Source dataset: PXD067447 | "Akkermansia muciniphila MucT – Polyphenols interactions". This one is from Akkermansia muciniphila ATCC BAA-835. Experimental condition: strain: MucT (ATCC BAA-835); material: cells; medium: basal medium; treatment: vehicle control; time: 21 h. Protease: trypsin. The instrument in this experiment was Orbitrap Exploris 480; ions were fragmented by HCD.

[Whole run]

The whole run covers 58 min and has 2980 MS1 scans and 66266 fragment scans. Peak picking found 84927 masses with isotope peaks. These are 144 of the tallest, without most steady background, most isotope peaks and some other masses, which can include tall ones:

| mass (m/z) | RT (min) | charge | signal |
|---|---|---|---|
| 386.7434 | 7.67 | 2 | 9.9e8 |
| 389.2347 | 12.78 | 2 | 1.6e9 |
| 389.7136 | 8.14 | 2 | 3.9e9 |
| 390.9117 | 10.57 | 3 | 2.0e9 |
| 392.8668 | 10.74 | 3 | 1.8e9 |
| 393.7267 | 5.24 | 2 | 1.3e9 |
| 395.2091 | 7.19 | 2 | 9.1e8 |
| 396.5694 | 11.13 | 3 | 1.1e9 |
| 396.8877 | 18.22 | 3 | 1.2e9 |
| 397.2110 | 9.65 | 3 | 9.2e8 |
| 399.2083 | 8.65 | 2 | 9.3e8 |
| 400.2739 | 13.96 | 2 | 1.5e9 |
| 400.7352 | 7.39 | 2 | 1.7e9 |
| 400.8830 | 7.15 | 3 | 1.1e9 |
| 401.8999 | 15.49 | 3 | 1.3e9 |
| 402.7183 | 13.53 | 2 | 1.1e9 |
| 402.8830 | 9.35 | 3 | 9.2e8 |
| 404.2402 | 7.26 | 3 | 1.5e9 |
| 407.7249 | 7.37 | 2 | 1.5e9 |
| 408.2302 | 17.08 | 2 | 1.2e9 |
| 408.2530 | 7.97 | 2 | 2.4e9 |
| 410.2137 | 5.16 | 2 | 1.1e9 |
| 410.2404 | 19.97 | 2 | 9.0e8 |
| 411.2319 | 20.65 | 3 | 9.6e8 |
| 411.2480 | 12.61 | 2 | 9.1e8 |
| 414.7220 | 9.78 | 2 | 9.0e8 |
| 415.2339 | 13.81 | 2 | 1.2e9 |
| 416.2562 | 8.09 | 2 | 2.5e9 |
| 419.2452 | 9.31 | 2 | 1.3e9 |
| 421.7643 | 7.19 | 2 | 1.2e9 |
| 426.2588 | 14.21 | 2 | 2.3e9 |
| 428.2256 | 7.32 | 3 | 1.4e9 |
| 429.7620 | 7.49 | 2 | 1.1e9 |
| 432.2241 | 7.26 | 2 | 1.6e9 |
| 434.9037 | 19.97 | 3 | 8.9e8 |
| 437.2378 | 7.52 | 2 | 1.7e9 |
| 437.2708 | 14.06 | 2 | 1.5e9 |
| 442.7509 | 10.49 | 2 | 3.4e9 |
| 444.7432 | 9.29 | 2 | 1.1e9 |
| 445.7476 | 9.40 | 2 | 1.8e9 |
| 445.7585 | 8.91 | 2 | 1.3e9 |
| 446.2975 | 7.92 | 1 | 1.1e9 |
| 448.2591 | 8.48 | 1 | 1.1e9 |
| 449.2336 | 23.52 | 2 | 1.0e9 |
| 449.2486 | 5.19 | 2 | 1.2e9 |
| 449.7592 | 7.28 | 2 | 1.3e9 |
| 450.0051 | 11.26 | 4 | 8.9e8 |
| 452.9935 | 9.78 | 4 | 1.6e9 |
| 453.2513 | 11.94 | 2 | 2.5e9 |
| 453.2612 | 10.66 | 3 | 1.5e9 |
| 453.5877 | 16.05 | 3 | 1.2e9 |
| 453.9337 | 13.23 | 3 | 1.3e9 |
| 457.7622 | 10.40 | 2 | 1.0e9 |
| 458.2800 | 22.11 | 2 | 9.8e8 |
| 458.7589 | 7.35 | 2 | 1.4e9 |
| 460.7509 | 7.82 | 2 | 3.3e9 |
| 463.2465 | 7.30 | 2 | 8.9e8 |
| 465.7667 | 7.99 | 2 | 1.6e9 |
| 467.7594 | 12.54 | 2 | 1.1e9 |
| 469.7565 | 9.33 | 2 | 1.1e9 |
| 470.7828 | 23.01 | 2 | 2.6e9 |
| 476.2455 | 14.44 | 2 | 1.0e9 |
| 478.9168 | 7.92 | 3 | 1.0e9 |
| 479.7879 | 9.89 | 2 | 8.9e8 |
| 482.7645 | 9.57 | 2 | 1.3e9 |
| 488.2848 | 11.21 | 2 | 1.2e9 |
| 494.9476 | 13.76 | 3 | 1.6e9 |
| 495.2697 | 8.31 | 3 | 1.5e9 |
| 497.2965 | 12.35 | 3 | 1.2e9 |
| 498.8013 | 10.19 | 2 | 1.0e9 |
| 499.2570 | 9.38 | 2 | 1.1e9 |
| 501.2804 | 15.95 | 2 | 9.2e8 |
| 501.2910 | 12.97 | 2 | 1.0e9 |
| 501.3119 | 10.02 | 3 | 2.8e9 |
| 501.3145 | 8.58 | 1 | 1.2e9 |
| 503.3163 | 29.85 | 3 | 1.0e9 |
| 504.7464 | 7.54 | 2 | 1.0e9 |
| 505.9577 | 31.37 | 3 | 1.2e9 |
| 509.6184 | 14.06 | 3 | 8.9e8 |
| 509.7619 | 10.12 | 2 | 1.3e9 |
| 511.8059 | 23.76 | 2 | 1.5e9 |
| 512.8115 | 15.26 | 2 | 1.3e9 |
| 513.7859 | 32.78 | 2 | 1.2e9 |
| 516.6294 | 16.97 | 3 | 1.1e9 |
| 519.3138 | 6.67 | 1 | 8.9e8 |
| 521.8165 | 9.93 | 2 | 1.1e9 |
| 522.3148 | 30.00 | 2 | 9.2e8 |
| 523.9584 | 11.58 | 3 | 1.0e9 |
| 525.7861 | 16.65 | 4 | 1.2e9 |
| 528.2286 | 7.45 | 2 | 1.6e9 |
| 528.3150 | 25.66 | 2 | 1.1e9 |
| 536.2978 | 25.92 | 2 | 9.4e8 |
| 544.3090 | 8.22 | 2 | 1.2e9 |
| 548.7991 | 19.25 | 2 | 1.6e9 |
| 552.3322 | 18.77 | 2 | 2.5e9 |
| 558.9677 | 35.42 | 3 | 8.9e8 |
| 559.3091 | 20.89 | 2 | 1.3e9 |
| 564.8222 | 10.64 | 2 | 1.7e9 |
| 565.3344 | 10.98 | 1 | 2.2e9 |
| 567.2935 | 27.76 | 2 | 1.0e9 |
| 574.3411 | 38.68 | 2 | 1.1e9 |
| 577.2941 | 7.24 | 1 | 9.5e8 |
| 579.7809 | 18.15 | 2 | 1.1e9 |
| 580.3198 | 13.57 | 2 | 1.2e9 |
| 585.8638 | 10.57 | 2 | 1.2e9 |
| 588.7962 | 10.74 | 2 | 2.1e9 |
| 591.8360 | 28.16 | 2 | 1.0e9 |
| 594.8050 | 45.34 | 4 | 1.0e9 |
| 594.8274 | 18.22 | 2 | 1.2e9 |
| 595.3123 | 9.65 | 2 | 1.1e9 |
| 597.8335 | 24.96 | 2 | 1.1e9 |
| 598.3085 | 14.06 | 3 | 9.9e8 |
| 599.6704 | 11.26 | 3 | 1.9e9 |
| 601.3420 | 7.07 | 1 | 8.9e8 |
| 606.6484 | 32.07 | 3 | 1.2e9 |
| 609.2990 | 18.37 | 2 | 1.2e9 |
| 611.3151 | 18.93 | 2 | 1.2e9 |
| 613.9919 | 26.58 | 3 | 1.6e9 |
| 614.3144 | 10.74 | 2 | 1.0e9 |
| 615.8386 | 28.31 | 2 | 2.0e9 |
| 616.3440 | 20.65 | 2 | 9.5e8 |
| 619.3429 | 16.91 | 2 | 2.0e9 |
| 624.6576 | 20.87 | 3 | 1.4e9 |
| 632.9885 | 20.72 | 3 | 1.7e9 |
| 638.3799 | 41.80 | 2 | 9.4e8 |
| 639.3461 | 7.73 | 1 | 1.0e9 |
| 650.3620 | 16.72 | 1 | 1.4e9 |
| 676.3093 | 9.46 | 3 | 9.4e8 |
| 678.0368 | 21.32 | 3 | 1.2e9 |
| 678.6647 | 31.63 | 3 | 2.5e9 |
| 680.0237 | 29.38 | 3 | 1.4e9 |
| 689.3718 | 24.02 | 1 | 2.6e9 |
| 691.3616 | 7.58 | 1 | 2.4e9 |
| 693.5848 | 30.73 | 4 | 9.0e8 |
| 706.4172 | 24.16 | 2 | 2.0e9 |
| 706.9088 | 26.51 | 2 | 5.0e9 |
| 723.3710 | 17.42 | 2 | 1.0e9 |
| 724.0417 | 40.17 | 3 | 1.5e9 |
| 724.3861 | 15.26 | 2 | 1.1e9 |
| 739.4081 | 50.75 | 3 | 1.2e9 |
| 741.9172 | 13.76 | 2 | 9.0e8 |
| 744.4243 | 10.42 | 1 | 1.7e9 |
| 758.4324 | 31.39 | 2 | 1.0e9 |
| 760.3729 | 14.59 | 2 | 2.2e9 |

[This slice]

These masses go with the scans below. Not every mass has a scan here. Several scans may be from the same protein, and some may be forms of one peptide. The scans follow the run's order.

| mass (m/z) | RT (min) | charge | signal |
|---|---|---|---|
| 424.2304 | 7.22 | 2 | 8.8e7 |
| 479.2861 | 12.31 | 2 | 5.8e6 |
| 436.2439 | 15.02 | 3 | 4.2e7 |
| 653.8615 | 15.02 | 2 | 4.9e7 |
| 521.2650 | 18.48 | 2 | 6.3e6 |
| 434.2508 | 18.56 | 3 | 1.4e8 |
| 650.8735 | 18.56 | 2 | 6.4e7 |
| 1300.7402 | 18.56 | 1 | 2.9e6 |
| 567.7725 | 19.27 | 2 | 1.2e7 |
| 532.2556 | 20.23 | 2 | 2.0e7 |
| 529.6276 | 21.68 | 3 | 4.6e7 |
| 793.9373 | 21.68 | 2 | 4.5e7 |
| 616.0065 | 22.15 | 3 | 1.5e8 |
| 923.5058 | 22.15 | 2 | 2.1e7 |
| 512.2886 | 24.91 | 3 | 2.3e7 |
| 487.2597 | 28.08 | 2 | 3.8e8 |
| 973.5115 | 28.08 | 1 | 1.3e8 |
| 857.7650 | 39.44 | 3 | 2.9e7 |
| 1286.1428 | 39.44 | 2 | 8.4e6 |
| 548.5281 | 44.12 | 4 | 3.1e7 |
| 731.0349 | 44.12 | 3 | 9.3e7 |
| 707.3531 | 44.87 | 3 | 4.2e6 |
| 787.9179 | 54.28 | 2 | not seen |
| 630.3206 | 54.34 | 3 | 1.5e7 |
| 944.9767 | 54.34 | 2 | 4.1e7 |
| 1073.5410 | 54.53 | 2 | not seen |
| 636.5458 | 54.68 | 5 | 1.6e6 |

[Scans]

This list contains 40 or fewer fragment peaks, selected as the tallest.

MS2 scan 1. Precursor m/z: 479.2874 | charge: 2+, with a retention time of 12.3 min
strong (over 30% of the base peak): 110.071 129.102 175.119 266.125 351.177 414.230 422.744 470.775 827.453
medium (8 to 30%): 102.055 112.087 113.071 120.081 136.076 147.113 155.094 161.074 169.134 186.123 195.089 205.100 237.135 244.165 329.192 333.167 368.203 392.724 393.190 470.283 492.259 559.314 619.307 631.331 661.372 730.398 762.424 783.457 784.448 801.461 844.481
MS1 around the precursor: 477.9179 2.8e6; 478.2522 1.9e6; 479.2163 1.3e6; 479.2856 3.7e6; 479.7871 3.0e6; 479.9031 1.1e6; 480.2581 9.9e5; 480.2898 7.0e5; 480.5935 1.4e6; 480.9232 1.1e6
Assignment: IPVRYGPR
Assignment confidence: confident
Alternative assignments: none close
From: UDP-glucose 4-epimerase (Amuc_1125, B2UR66)
Peak identities: y7-NH3(2+) 414.230 | y7(2+) 422.744 | prec-NH3(2+) 470.775 | y7-NH3 827.453 | y1 175.119 | immonium Y 136.076 | prec-H2O(2+) 470.283 | y6-NH3 730.398 | y4 492.259 | y5-NH3 631.331 | immonium R-NH3 112.087 | y3 329.192 | b7 783.457 | y7 844.481

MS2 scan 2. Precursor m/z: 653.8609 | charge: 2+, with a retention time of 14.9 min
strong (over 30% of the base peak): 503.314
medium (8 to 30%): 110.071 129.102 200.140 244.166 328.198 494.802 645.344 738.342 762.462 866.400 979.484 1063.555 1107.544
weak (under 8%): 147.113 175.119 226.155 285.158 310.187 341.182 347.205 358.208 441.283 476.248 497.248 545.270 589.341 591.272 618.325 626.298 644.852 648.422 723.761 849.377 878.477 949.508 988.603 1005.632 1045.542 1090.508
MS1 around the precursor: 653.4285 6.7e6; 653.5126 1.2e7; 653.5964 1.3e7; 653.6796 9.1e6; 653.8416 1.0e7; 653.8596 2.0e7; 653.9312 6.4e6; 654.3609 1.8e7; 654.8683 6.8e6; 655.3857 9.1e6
Assignment: EGDPPRLIANPK
Assignment confidence: confident
Alternative assignments: none close
From: UDP-glucose 4-epimerase (Amuc_1125, B2UR66)
Peak identities: y9(2+) 503.314 | y1-H2O 129.102 | y2 244.166 | b10 1063.555 | y9-NH3(2+) 494.802 | prec-NH3(2+) 645.344 | y2-H2O 226.155 | b9 949.508 | prec-H2O(2+) 644.852 | y1 147.113 | b8 878.477 | y3 358.208 | y3-NH3 341.182 | y11(2+) 589.341 | internal-PPRLIA 648.422 | y9 1005.632 | b10-H2O 1045.542 | y9-NH3 988.603
Likely also present: AKQIQFDETAR (2+, m/z 653.84): y1 175.119 | b2 200.140 | b3 328.198 | y3 347.205 | b4 441.283 | y4 476.248 | y5 591.272 | y6 738.342 | y7 866.400 | y8 979.484 | y9 1107.544

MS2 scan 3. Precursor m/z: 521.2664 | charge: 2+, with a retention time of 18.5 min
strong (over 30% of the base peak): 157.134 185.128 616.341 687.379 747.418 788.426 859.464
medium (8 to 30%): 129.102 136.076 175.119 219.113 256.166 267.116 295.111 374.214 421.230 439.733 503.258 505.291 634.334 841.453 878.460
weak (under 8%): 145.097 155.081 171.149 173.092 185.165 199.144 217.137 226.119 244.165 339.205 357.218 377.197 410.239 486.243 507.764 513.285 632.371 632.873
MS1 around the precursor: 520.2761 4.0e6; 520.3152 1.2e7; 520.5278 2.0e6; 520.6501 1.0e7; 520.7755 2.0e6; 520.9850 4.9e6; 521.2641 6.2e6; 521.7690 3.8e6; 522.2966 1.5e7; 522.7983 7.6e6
Assignment: YMLEKVCR
Assignment confidence: confident
Alternative assignments: none close
From: UDP-glucose 4-epimerase (Amuc_1125, B2UR66)
Peak identities: y6 747.418 | a2 267.116 | y5 634.334 | immonium Y 136.076 | y6(2+) 374.214 | y4 505.291 | b2 295.111 | y7(2+) 439.733 | y1 175.119 | y7 878.460 | y3 377.197

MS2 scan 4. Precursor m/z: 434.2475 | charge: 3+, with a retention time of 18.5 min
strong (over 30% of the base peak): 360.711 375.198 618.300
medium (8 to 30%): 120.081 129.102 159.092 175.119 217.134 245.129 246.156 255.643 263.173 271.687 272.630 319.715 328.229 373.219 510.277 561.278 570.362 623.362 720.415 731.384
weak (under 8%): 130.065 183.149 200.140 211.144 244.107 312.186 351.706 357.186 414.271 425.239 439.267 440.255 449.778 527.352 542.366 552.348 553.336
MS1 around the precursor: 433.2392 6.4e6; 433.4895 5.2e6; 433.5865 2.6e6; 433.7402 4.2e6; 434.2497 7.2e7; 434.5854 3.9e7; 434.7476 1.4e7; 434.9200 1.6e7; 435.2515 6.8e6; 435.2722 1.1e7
Assignment: KAKEILGWEAR
Assignment confidence: fairly confident
Alternative assignments: none close
From: UDP-glucose 4-epimerase (Amuc_1125, B2UR66)
Peak identities: y5 618.300 | y3 375.198 | y2 246.156 | y4 561.278 | b5 570.362 | y6 731.384 | y1 175.119 | immonium W 159.092 | y4-NH3(2+) 272.630 | internal-GW 244.107 | a5 542.366 | b4-NH3 440.255 | b5-NH3 553.336 | y3-H2O 357.186 | b5-H2O 552.348 | b2 200.140 | b4-H2O 439.267

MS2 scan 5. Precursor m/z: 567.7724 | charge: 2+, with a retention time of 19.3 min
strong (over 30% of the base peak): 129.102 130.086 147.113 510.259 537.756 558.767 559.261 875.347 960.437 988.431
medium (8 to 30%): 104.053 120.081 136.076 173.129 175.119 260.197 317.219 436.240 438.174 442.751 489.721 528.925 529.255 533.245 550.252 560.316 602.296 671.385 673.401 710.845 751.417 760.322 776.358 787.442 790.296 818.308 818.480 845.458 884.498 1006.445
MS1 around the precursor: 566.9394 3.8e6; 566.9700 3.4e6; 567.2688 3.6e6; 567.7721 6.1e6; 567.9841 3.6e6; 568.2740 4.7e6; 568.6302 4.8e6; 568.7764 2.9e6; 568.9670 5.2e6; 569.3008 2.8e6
Assignment: DC[Propionamide]DRAWGLK
Assignment confidence: fairly confident
Alternative assignments: none close
From: UDP-glucose 4-epimerase (Amuc_1125, B2UR66)
Peak identities: b7 875.347 | y1 147.113 | b8 988.431 | y1-H2O 129.102 | prec-NH3(2+) 559.261 | y8(2+) 510.259 | a8 960.437 | prec-H2O(2+) 558.767 | y1-NH3 130.086 | internal-DRAW 529.255 | y3 317.219 | y7 845.458 | y2 260.197 | b7(2+) 438.174

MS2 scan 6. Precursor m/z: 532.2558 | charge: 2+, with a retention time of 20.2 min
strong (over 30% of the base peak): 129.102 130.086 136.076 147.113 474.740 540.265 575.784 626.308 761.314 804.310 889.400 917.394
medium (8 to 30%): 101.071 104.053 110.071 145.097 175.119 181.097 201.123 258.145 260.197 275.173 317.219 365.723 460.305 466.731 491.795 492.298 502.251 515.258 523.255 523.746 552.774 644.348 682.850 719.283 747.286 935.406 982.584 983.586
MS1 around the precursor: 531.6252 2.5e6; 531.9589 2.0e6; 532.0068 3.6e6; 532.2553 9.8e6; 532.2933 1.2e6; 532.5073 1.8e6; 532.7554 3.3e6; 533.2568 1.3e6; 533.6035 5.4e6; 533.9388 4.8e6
Compared with scan 5, the neutral mass is about 71.03 Da lighter. The peaks in common include that scan's y1, y2 and y3. Shifted by that mass, divided by the ion's charge: scan 5's b7 to 804.310, b8 to 917.394, y8(2+) to 474.740.
Assignment: DCDRAWGLK
Assignment confidence: confident
Alternative assignments: none close
From: UDP-glucose 4-epimerase (Amuc_1125, B2UR66)
Peak identities: y1-H2O 129.102 | b7 804.310 | y1 147.113 | a8 889.400 | b8 917.394 | y1-NH3 130.086 | y8(2+) 474.740 | b6 747.286 | y3 317.219 | y6(2+) 365.723 | y2 260.197

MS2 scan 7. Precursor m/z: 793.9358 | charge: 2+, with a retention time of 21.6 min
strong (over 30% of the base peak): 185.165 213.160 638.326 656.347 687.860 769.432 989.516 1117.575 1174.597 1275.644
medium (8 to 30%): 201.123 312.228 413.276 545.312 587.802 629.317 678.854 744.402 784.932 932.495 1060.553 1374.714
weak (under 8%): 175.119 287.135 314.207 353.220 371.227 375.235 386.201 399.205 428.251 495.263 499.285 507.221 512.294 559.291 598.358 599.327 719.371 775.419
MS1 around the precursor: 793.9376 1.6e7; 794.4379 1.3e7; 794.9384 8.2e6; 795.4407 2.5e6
Assignment: VLVTGGAGYIGSHTVR
Assignment confidence: confident
Alternative assignments: none close
From: UDP-glucose 4-epimerase (Amuc_1125, B2UR66)
Peak identities: y13 1275.644 | b2 213.160 | y12 1174.597 | y9 989.516 | y6 656.347 | y13(2+) 638.326 | y14(2+) 687.860 | a2 185.165 | y11 1117.575 | y7 769.432 | y14 1374.714 | y10 1060.553 | y8 932.495 | y12(2+) 587.802 | b3 312.228 | prec-H2O(2+) 784.932 | b4 413.276 | internal-VT 201.123 | y15(2+) 744.402 | y14-H2O(2+) 678.854 | y13-H2O(2+) 629.317 | y4 512.294 | y1 175.119 | y5 599.327 | y3 375.235 | y11(2+) 559.291 | internal-LVT 314.207 | y9(2+) 495.263 | internal-LVTG 371.227 | b7 598.358 | internal-TGGA 287.135

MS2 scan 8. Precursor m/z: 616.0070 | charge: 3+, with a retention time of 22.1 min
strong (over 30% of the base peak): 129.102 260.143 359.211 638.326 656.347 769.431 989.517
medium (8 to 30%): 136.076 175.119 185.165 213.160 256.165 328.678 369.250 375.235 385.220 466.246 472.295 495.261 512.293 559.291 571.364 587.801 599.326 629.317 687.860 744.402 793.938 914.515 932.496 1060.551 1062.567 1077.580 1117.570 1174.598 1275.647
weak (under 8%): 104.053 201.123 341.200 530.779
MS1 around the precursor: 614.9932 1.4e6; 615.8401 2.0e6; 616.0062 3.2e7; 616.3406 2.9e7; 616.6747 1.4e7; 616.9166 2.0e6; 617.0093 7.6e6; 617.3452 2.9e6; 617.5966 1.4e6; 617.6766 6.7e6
Compared with scan 7, the neutral mass is about 259.14 Da heavier. Shared peaks include that scan's y11, y11(2+), y12, y12(2+), y13, y13(2+), y14(2+) and y15(2+). Moved by the same mass: that scan's b2 to 472.295 (b4 here), b3 to 571.364 (b5 here).
Assignment: MKVLVTGGAGYIGSHTVR
Assignment confidence: confident
Alternative assignments: none close
From: UDP-glucose 4-epimerase (Amuc_1125, B2UR66)
Peak identities: y6 656.347 | y13(2+) 638.326 | y7 769.431 | b3 359.211 | y9 989.517 | b2 260.143 | internal-VL 213.160 | y13 1275.647 | y12 1174.598 | y14(2+) 687.860 | immonium Y 136.076 | y12(2+) 587.801 | y15(2+) 744.402 | internal-VL-CO 185.165 | y8 932.496 | y5 599.326 | y16(2+) 793.938 | b10 914.515 | y7(2+) 385.220 | y4 512.293 | y11(2+) 559.291 | b11 1077.580 | b4 472.295 | y3 375.235 | y11 1117.570 | y9(2+) 495.261 | y6(2+) 328.678 | y1 175.119 | y13-H2O(2+) 629.317 | b5 571.364 | y10 1060.551 | y10(2+) 530.779 | b3-H2O 341.200 | immonium M 104.053 | internal-VT 201.123

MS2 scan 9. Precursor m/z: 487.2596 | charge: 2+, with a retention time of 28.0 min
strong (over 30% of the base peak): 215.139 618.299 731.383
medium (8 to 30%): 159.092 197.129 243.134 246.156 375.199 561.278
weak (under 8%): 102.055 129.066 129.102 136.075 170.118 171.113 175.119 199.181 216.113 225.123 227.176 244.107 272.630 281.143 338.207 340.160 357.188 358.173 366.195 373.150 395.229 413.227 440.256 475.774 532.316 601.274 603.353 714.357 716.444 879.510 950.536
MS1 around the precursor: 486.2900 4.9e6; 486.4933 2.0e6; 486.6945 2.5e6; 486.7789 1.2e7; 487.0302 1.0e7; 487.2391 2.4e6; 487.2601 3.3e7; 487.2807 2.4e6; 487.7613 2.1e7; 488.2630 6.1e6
Relative to scan 4, this peptide measures about 327.22 Da lighter. The peaks in common include that scan's y1, y2, y3, y4, y5 and y6.
Assignment: EILGWEAR
Assignment confidence: confident
Alternative assignments: none close
From: UDP-glucose 4-epimerase (Amuc_1125, B2UR66)
Peak identities: y5 618.299 | y6 731.383 | a2 215.139 | y4 561.278 | y3 375.199 | b2 243.134 | y2 246.156 | immonium W 159.092 | y1 175.119 | b3-H2O 338.207 | b2-H2O 225.123 | internal-GW 244.107 | y6(2+) 366.195 | internal-IL-CO 199.181 | y3-H2O 357.188 | internal-LG 171.113 | a1 102.055 | y4-NH3(2+) 272.630 | y4(2+) 281.143 | y6-NH3 714.357 | b4-H2O 395.229 | internal-GW-CO 216.113 | y5-NH3 601.274 | internal-GWE 373.150 | internal-IL 227.176 | y3-NH3 358.173

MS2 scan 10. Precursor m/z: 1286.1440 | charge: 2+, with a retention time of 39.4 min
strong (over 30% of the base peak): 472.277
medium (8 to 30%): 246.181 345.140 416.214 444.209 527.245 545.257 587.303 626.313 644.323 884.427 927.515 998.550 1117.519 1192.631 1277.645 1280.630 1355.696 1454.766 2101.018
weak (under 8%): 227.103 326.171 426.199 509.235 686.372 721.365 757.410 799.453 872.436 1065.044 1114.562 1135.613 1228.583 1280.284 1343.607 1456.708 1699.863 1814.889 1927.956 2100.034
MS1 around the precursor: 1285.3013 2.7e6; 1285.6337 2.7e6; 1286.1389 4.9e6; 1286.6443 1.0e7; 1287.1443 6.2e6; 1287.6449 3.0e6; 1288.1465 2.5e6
Assignment: TGADVTVLDNMVYGHAGALVDPEVK
Assignment confidence: confident
Alternative assignments: none close
From: UDP-glucose 4-epimerase (Amuc_1125, B2UR66)
Peak identities: y4 472.277 | y5 587.303 | y13 1355.696 | b6-H2O 527.245 | b4 345.140 | b7-H2O 626.313 | y2 246.181 | y12 1192.631 | b5 444.209 | y10 998.550 | y9 927.515 | b7 644.323 | b6 545.257 | a5 416.214 | y14 1454.766 | b11 1117.519 | internal-PEV 326.171 | y11 1135.613 | y6 686.372 | y7 799.453 | internal-PE 227.103 | b9 872.436 | y18 1927.956 | y17 1814.889 | b8 757.410 | b5-H2O 426.199

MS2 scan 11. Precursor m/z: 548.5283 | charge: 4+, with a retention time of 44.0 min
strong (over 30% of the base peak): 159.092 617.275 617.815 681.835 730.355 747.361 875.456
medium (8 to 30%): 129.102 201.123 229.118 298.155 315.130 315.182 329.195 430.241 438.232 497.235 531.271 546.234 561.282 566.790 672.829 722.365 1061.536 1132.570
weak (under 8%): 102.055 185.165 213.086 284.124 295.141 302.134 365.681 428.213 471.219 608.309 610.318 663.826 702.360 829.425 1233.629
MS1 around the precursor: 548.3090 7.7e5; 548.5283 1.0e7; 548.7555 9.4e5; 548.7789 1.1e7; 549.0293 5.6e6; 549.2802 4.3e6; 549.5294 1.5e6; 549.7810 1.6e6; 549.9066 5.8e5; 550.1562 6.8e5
Assignment: C[Propionamide]KDAGAIVETAWKWMTGPR
Assignment confidence: leaning
Alternative assignments: none close
From: UDP-glucose 4-epimerase (Amuc_1125, B2UR66), if the peptide is right
Peak identities: b6 617.275 | y6 747.361 | b7 730.355 | y11(2+) 681.835 | y7 875.456 | immonium W 159.092 | y5 561.282 | y11-H2O(2+) 672.829 | y4 430.241 | y8(2+) 531.271 | y8 1061.536 | y9(2+) 566.790 | internal-VE 229.118 | y3 329.195 | b5 546.234 | internal-VE-CO 201.123 | y7(2+) 438.232 | internal-WK 315.182 | y12-H2O(2+) 722.365 | internal-DAGA 315.130 | y9 1132.570 | b8 829.425 | a7 702.360 | internal-ETA-H2O 284.124 | internal-ETA 302.134 | immonium E 102.055 | b9-NH3(2+) 471.219 | b7(2+) 365.681 | y10 1233.629 | y10-H2O(2+) 608.309

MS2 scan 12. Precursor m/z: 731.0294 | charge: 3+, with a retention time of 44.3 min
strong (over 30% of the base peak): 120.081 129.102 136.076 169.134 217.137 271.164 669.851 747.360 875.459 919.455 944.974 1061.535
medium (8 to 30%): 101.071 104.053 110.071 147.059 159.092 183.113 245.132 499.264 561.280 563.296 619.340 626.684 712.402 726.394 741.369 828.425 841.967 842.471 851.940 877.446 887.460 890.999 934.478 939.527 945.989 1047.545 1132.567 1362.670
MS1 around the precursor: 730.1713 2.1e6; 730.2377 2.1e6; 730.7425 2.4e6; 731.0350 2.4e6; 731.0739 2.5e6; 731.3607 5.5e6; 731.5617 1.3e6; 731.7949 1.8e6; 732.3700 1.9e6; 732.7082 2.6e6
Assignment: C[Propionamide]KDAGAIVETAWKWMTGPR
Assignment confidence: leaning
Alternative assignments: none close
From: UDP-glucose 4-epimerase (Amuc_1125, B2UR66), if the peptide is right
Peak identities: y6 747.360 | y17(2+) 944.974 | y7 875.459 | y8 1061.535 | y16(2+) 887.460 | immonium W 159.092 | y15(2+) 851.940 | immonium M 104.053 | y5 561.280 | a1 147.059 | y11 1362.670 | y9 1132.567

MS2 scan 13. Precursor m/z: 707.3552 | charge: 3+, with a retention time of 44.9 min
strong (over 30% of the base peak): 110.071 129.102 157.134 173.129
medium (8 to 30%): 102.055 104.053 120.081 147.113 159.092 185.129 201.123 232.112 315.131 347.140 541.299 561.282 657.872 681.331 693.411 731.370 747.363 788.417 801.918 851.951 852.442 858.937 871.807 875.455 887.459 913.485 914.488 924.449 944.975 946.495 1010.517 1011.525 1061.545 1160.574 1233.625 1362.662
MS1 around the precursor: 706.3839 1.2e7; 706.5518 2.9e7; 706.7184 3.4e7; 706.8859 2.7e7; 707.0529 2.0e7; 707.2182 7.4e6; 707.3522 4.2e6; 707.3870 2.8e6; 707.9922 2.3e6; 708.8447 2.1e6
Assignment: CKDAGAIVETAWKWMTGPR
Assignment confidence: confident
Alternative assignments: none close
From: UDP-glucose 4-epimerase (Amuc_1125, B2UR66)
Peak identities: y6 747.363 | y17(2+) 944.975 | y8 1061.545 | y7 875.455 | immonium W 159.092 | y15(2+) 851.951 | immonium M 104.053 | y16(2+) 887.459 | internal-DAGA 315.131 | y11 1362.662 | y5 561.282 | b2 232.112 | y10 1233.625 | immonium E 102.055 | b3 347.140 | y12(2+) 731.370

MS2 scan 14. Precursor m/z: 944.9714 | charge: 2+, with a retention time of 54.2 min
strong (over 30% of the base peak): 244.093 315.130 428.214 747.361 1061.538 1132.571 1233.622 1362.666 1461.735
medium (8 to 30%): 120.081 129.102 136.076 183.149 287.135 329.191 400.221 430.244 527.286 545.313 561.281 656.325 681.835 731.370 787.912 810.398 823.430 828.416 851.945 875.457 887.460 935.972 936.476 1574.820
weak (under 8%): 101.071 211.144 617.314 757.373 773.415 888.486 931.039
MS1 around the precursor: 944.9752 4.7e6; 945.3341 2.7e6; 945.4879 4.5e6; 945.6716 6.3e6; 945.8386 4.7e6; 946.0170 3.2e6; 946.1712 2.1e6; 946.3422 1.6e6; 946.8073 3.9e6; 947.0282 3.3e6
Compared with scan 13, the neutral mass is about 231.12 Da lighter. Recurring here: scan 13's y6, y7, y8, y10, y11, y12(2+), y15(2+) and y16(2+).
Assignment: DAGAIVETAWKWMTGPR
Assignment confidence: confident
Alternative assignments: none close
From: UDP-glucose 4-epimerase (Amuc_1125, B2UR66)
Peak identities: b4 315.130 | y11 1362.666 | y12 1461.735 | y10 1233.622 | y8 1061.538 | b5 428.214 | b3 244.093 | y6 747.361 | y9 1132.571 | y7 875.457 | y12(2+) 731.370 | y13(2+) 787.912 | prec-H2O(2+) M+1 936.476 | y5 561.281 | b6 527.286 | y15(2+) 851.945 | prec-H2O(2+) 935.972 | a5 400.221 | y13 1574.820 | b7 656.325 | y11(2+) 681.835 | y16(2+) 887.460 | y3 329.191 | a4 287.135 | b9-H2O 810.398 | y14(2+) 823.430 | b9 828.416 | y4 430.244 | y10(2+) 617.314 | b8 757.373

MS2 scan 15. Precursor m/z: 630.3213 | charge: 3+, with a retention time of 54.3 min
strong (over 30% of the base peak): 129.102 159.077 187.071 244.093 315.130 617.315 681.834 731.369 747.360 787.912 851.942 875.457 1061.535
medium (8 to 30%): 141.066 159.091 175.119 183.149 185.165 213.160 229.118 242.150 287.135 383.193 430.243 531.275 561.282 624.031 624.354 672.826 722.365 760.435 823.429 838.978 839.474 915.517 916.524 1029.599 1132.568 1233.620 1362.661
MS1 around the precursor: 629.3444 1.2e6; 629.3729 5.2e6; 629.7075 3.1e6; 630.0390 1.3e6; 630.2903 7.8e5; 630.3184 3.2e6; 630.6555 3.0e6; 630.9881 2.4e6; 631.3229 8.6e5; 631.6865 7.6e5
Same neutral mass as scan 14, at another charge and at about the same time. Recurring here: that scan's y10, y10(2+), y11, y11(2+), y12(2+), y13(2+), y14(2+) and y15(2+).
Assignment: DAGAIVETAWKWMTGPR
Assignment confidence: confident
Alternative assignments: none close
From: UDP-glucose 4-epimerase (Amuc_1125, B2UR66)
Peak identities: a2 159.077 | y12(2+) 731.369 | b3 244.093 | y6 747.360 | y15(2+) 851.942 | y13(2+) 787.912 | b2 187.071 | b4 315.130 | y7 875.457 | y8 1061.535 | y11(2+) 681.834 | y10(2+) 617.315 | y11 1362.661 | y10 1233.620 | y5 561.282 | y9 1132.568 | internal-GAI 242.150 | y14(2+) 823.429 | y4 430.243 | y11-H2O(2+) 672.826 | internal-IV-CO 185.165 | internal-VE 229.118 | y8(2+) 531.275 | y1 175.119 | y12-H2O(2+) 722.365 | internal-IV 213.160 | a4 287.135 | immonium W 159.091

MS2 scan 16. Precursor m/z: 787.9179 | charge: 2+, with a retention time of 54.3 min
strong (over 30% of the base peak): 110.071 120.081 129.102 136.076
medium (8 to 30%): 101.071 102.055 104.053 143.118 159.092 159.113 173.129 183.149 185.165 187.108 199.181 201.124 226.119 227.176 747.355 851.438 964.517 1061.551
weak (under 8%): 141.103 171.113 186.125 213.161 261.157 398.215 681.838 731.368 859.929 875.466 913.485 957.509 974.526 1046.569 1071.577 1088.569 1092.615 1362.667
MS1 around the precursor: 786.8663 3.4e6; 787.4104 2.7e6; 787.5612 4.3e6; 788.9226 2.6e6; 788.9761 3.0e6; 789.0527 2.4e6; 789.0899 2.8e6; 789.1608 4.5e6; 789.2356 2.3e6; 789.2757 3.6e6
Compared with scan 14, this peptide measures about 314.11 Da lighter. Recurring here: that scan's y6, y7, y8, y11, y11(2+) and y12(2+).
Assignment: IVETAWKWMTGPR
Assignment confidence: leaning
Alternative assignments: none close
From: UDP-glucose 4-epimerase (Amuc_1125, B2UR66), if the peptide is right
Peak identities: immonium E 102.055 | immonium W 159.092 | immonium M 104.053 | a2 185.165 | y6 747.355 | y8 1061.551 | y7 875.466 | y11 1362.667 | y12(2+) 731.368 | b2 213.161 | y11(2+) 681.838

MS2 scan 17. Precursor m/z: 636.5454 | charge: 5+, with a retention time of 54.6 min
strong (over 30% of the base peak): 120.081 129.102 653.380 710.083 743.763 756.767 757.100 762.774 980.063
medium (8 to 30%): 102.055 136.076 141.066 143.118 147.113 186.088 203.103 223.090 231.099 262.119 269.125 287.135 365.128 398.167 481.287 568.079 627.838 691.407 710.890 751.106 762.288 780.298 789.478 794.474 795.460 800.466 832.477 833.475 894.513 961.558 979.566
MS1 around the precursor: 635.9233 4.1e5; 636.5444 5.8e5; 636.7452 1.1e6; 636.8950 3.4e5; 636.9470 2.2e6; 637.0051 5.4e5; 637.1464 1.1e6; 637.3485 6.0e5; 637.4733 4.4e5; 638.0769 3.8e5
Assignment: GGATECFNLGTGLGLSVREILETAEKVTGKK
Assignment confidence: fairly confident
Alternative assignments: none close
From: UDP-glucose 4-epimerase (Amuc_1125, B2UR66)
Peak identities: y22(3+) 762.774 | y18(3+) 653.380 | y20(3+) 710.083 | y1-H2O 129.102 | y18(2+) M+1 980.063 | y21(3+) 743.763 | immonium F 120.081 | y18(2+) 979.566 | y9(2+) 481.287 | b4 287.135 | b8 780.298 | y1 147.113 | y16(2+) 894.513 | b3 186.088 | internal-TE 231.099 | b8-H2O 762.288 | b4-H2O 269.125 | y23(3+) 800.466 | internal-CFN 365.128 | y7 789.478 | internal-TE-CO 203.103 | internal-FN 262.119 | immonium E 102.055 | b5-H2O 398.167 | y9 961.558

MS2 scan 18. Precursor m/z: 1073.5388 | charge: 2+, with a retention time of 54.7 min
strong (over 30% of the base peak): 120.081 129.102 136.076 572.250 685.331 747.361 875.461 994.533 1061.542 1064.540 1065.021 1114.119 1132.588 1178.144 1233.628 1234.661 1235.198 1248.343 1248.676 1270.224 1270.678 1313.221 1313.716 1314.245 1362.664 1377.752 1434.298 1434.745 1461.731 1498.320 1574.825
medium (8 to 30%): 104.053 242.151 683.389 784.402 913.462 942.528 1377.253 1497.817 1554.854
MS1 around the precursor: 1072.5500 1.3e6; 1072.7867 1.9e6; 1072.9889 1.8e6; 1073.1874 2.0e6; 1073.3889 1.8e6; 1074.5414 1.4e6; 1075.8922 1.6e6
Assignment: [Delta:H(2)C(2)]-CKDAGAIVETAWKWMTGPR
Assignment confidence: doubtful
Alternative assignments: none close
From: UDP-glucose 4-epimerase (Amuc_1125, B2UR66), if the peptide is right
Peak identities: y12 1461.731 | y11 1362.664 | y10 1233.628 | b7 685.331 | b6 572.250 | prec-NH3(2+) 1065.021 | y8 1061.542 | y6 747.361 | prec-H2O(2+) 1064.540 | y9 1132.588 | y7 875.461 | y13 1574.825 | immonium M 104.053 | internal-GAI 242.151 | b8 784.402 | b9 913.462

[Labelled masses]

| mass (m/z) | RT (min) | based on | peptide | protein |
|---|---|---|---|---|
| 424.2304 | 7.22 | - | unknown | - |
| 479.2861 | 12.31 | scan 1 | IPVRYGPR | UDP-glucose 4-epimerase (B2UR66) |
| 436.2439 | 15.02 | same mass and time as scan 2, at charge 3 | EGDPPRLIANPK | UDP-glucose 4-epimerase (B2UR66) |
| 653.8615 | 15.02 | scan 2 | EGDPPRLIANPK | UDP-glucose 4-epimerase (B2UR66) |
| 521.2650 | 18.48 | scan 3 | YMLEKVCR | UDP-glucose 4-epimerase (B2UR66) |
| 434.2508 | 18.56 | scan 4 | KAKEILGWEAR | UDP-glucose 4-epimerase (B2UR66) |
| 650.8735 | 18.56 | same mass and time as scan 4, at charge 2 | KAKEILGWEAR | UDP-glucose 4-epimerase (B2UR66) |
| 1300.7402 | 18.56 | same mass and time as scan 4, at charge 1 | KAKEILGWEAR | UDP-glucose 4-epimerase (B2UR66) |
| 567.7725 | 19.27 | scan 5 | DC[Propionamide]DRAWGLK | UDP-glucose 4-epimerase (B2UR66) |
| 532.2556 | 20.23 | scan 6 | DCDRAWGLK | UDP-glucose 4-epimerase (B2UR66) |
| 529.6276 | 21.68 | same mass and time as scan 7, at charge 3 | VLVTGGAGYIGSHTVR | UDP-glucose 4-epimerase (B2UR66) |
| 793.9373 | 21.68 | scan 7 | VLVTGGAGYIGSHTVR | UDP-glucose 4-epimerase (B2UR66) |
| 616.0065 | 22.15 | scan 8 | MKVLVTGGAGYIGSHTVR | UDP-glucose 4-epimerase (B2UR66) |
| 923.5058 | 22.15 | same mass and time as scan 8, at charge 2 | MKVLVTGGAGYIGSHTVR | UDP-glucose 4-epimerase (B2UR66) |
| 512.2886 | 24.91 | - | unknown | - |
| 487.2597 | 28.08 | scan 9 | EILGWEAR | UDP-glucose 4-epimerase (B2UR66) |
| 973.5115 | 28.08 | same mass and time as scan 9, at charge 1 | EILGWEAR | UDP-glucose 4-epimerase (B2UR66) |
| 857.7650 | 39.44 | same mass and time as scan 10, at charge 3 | TGADVTVLDNMVYGHAGALVDPEVK | UDP-glucose 4-epimerase (B2UR66) |
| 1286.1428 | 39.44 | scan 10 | TGADVTVLDNMVYGHAGALVDPEVK | UDP-glucose 4-epimerase (B2UR66) |
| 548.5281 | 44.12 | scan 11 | C[Propionamide]KDAGAIVETAWKWMTGPR (uncertain) | UDP-glucose 4-epimerase (B2UR66), if the peptide is right |
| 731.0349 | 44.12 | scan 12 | C[Propionamide]KDAGAIVETAWKWMTGPR (uncertain) | UDP-glucose 4-epimerase (B2UR66), if the peptide is right |
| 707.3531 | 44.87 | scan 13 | CKDAGAIVETAWKWMTGPR | UDP-glucose 4-epimerase (B2UR66) |
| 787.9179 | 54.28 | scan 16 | IVETAWKWMTGPR (uncertain) | UDP-glucose 4-epimerase (B2UR66), if the peptide is right |
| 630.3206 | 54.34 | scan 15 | DAGAIVETAWKWMTGPR | UDP-glucose 4-epimerase (B2UR66) |
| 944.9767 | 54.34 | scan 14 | DAGAIVETAWKWMTGPR | UDP-glucose 4-epimerase (B2UR66) |
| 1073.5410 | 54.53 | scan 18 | [Delta:H(2)C(2)]-CKDAGAIVETAWKWMTGPR (only a guess) | UDP-glucose 4-epimerase (B2UR66), if the peptide is right |
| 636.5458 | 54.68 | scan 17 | GGATECFNLGTGLGLSVREILETAEKVTGKK | UDP-glucose 4-epimerase (B2UR66) |

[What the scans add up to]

- Scans 1, 2, 3, 4, 5, 6, 7, 8, 9, 10, 13, 14, 15 and 17: 12 peptides of UDP-glucose 4-epimerase (Amuc_1125, B2UR66). These scans cover residues 1-18, 23-47, 147-163, 244-282 and 284-325 of its 329 residues. Scans 11, 12, 16 and 18 may belong here too.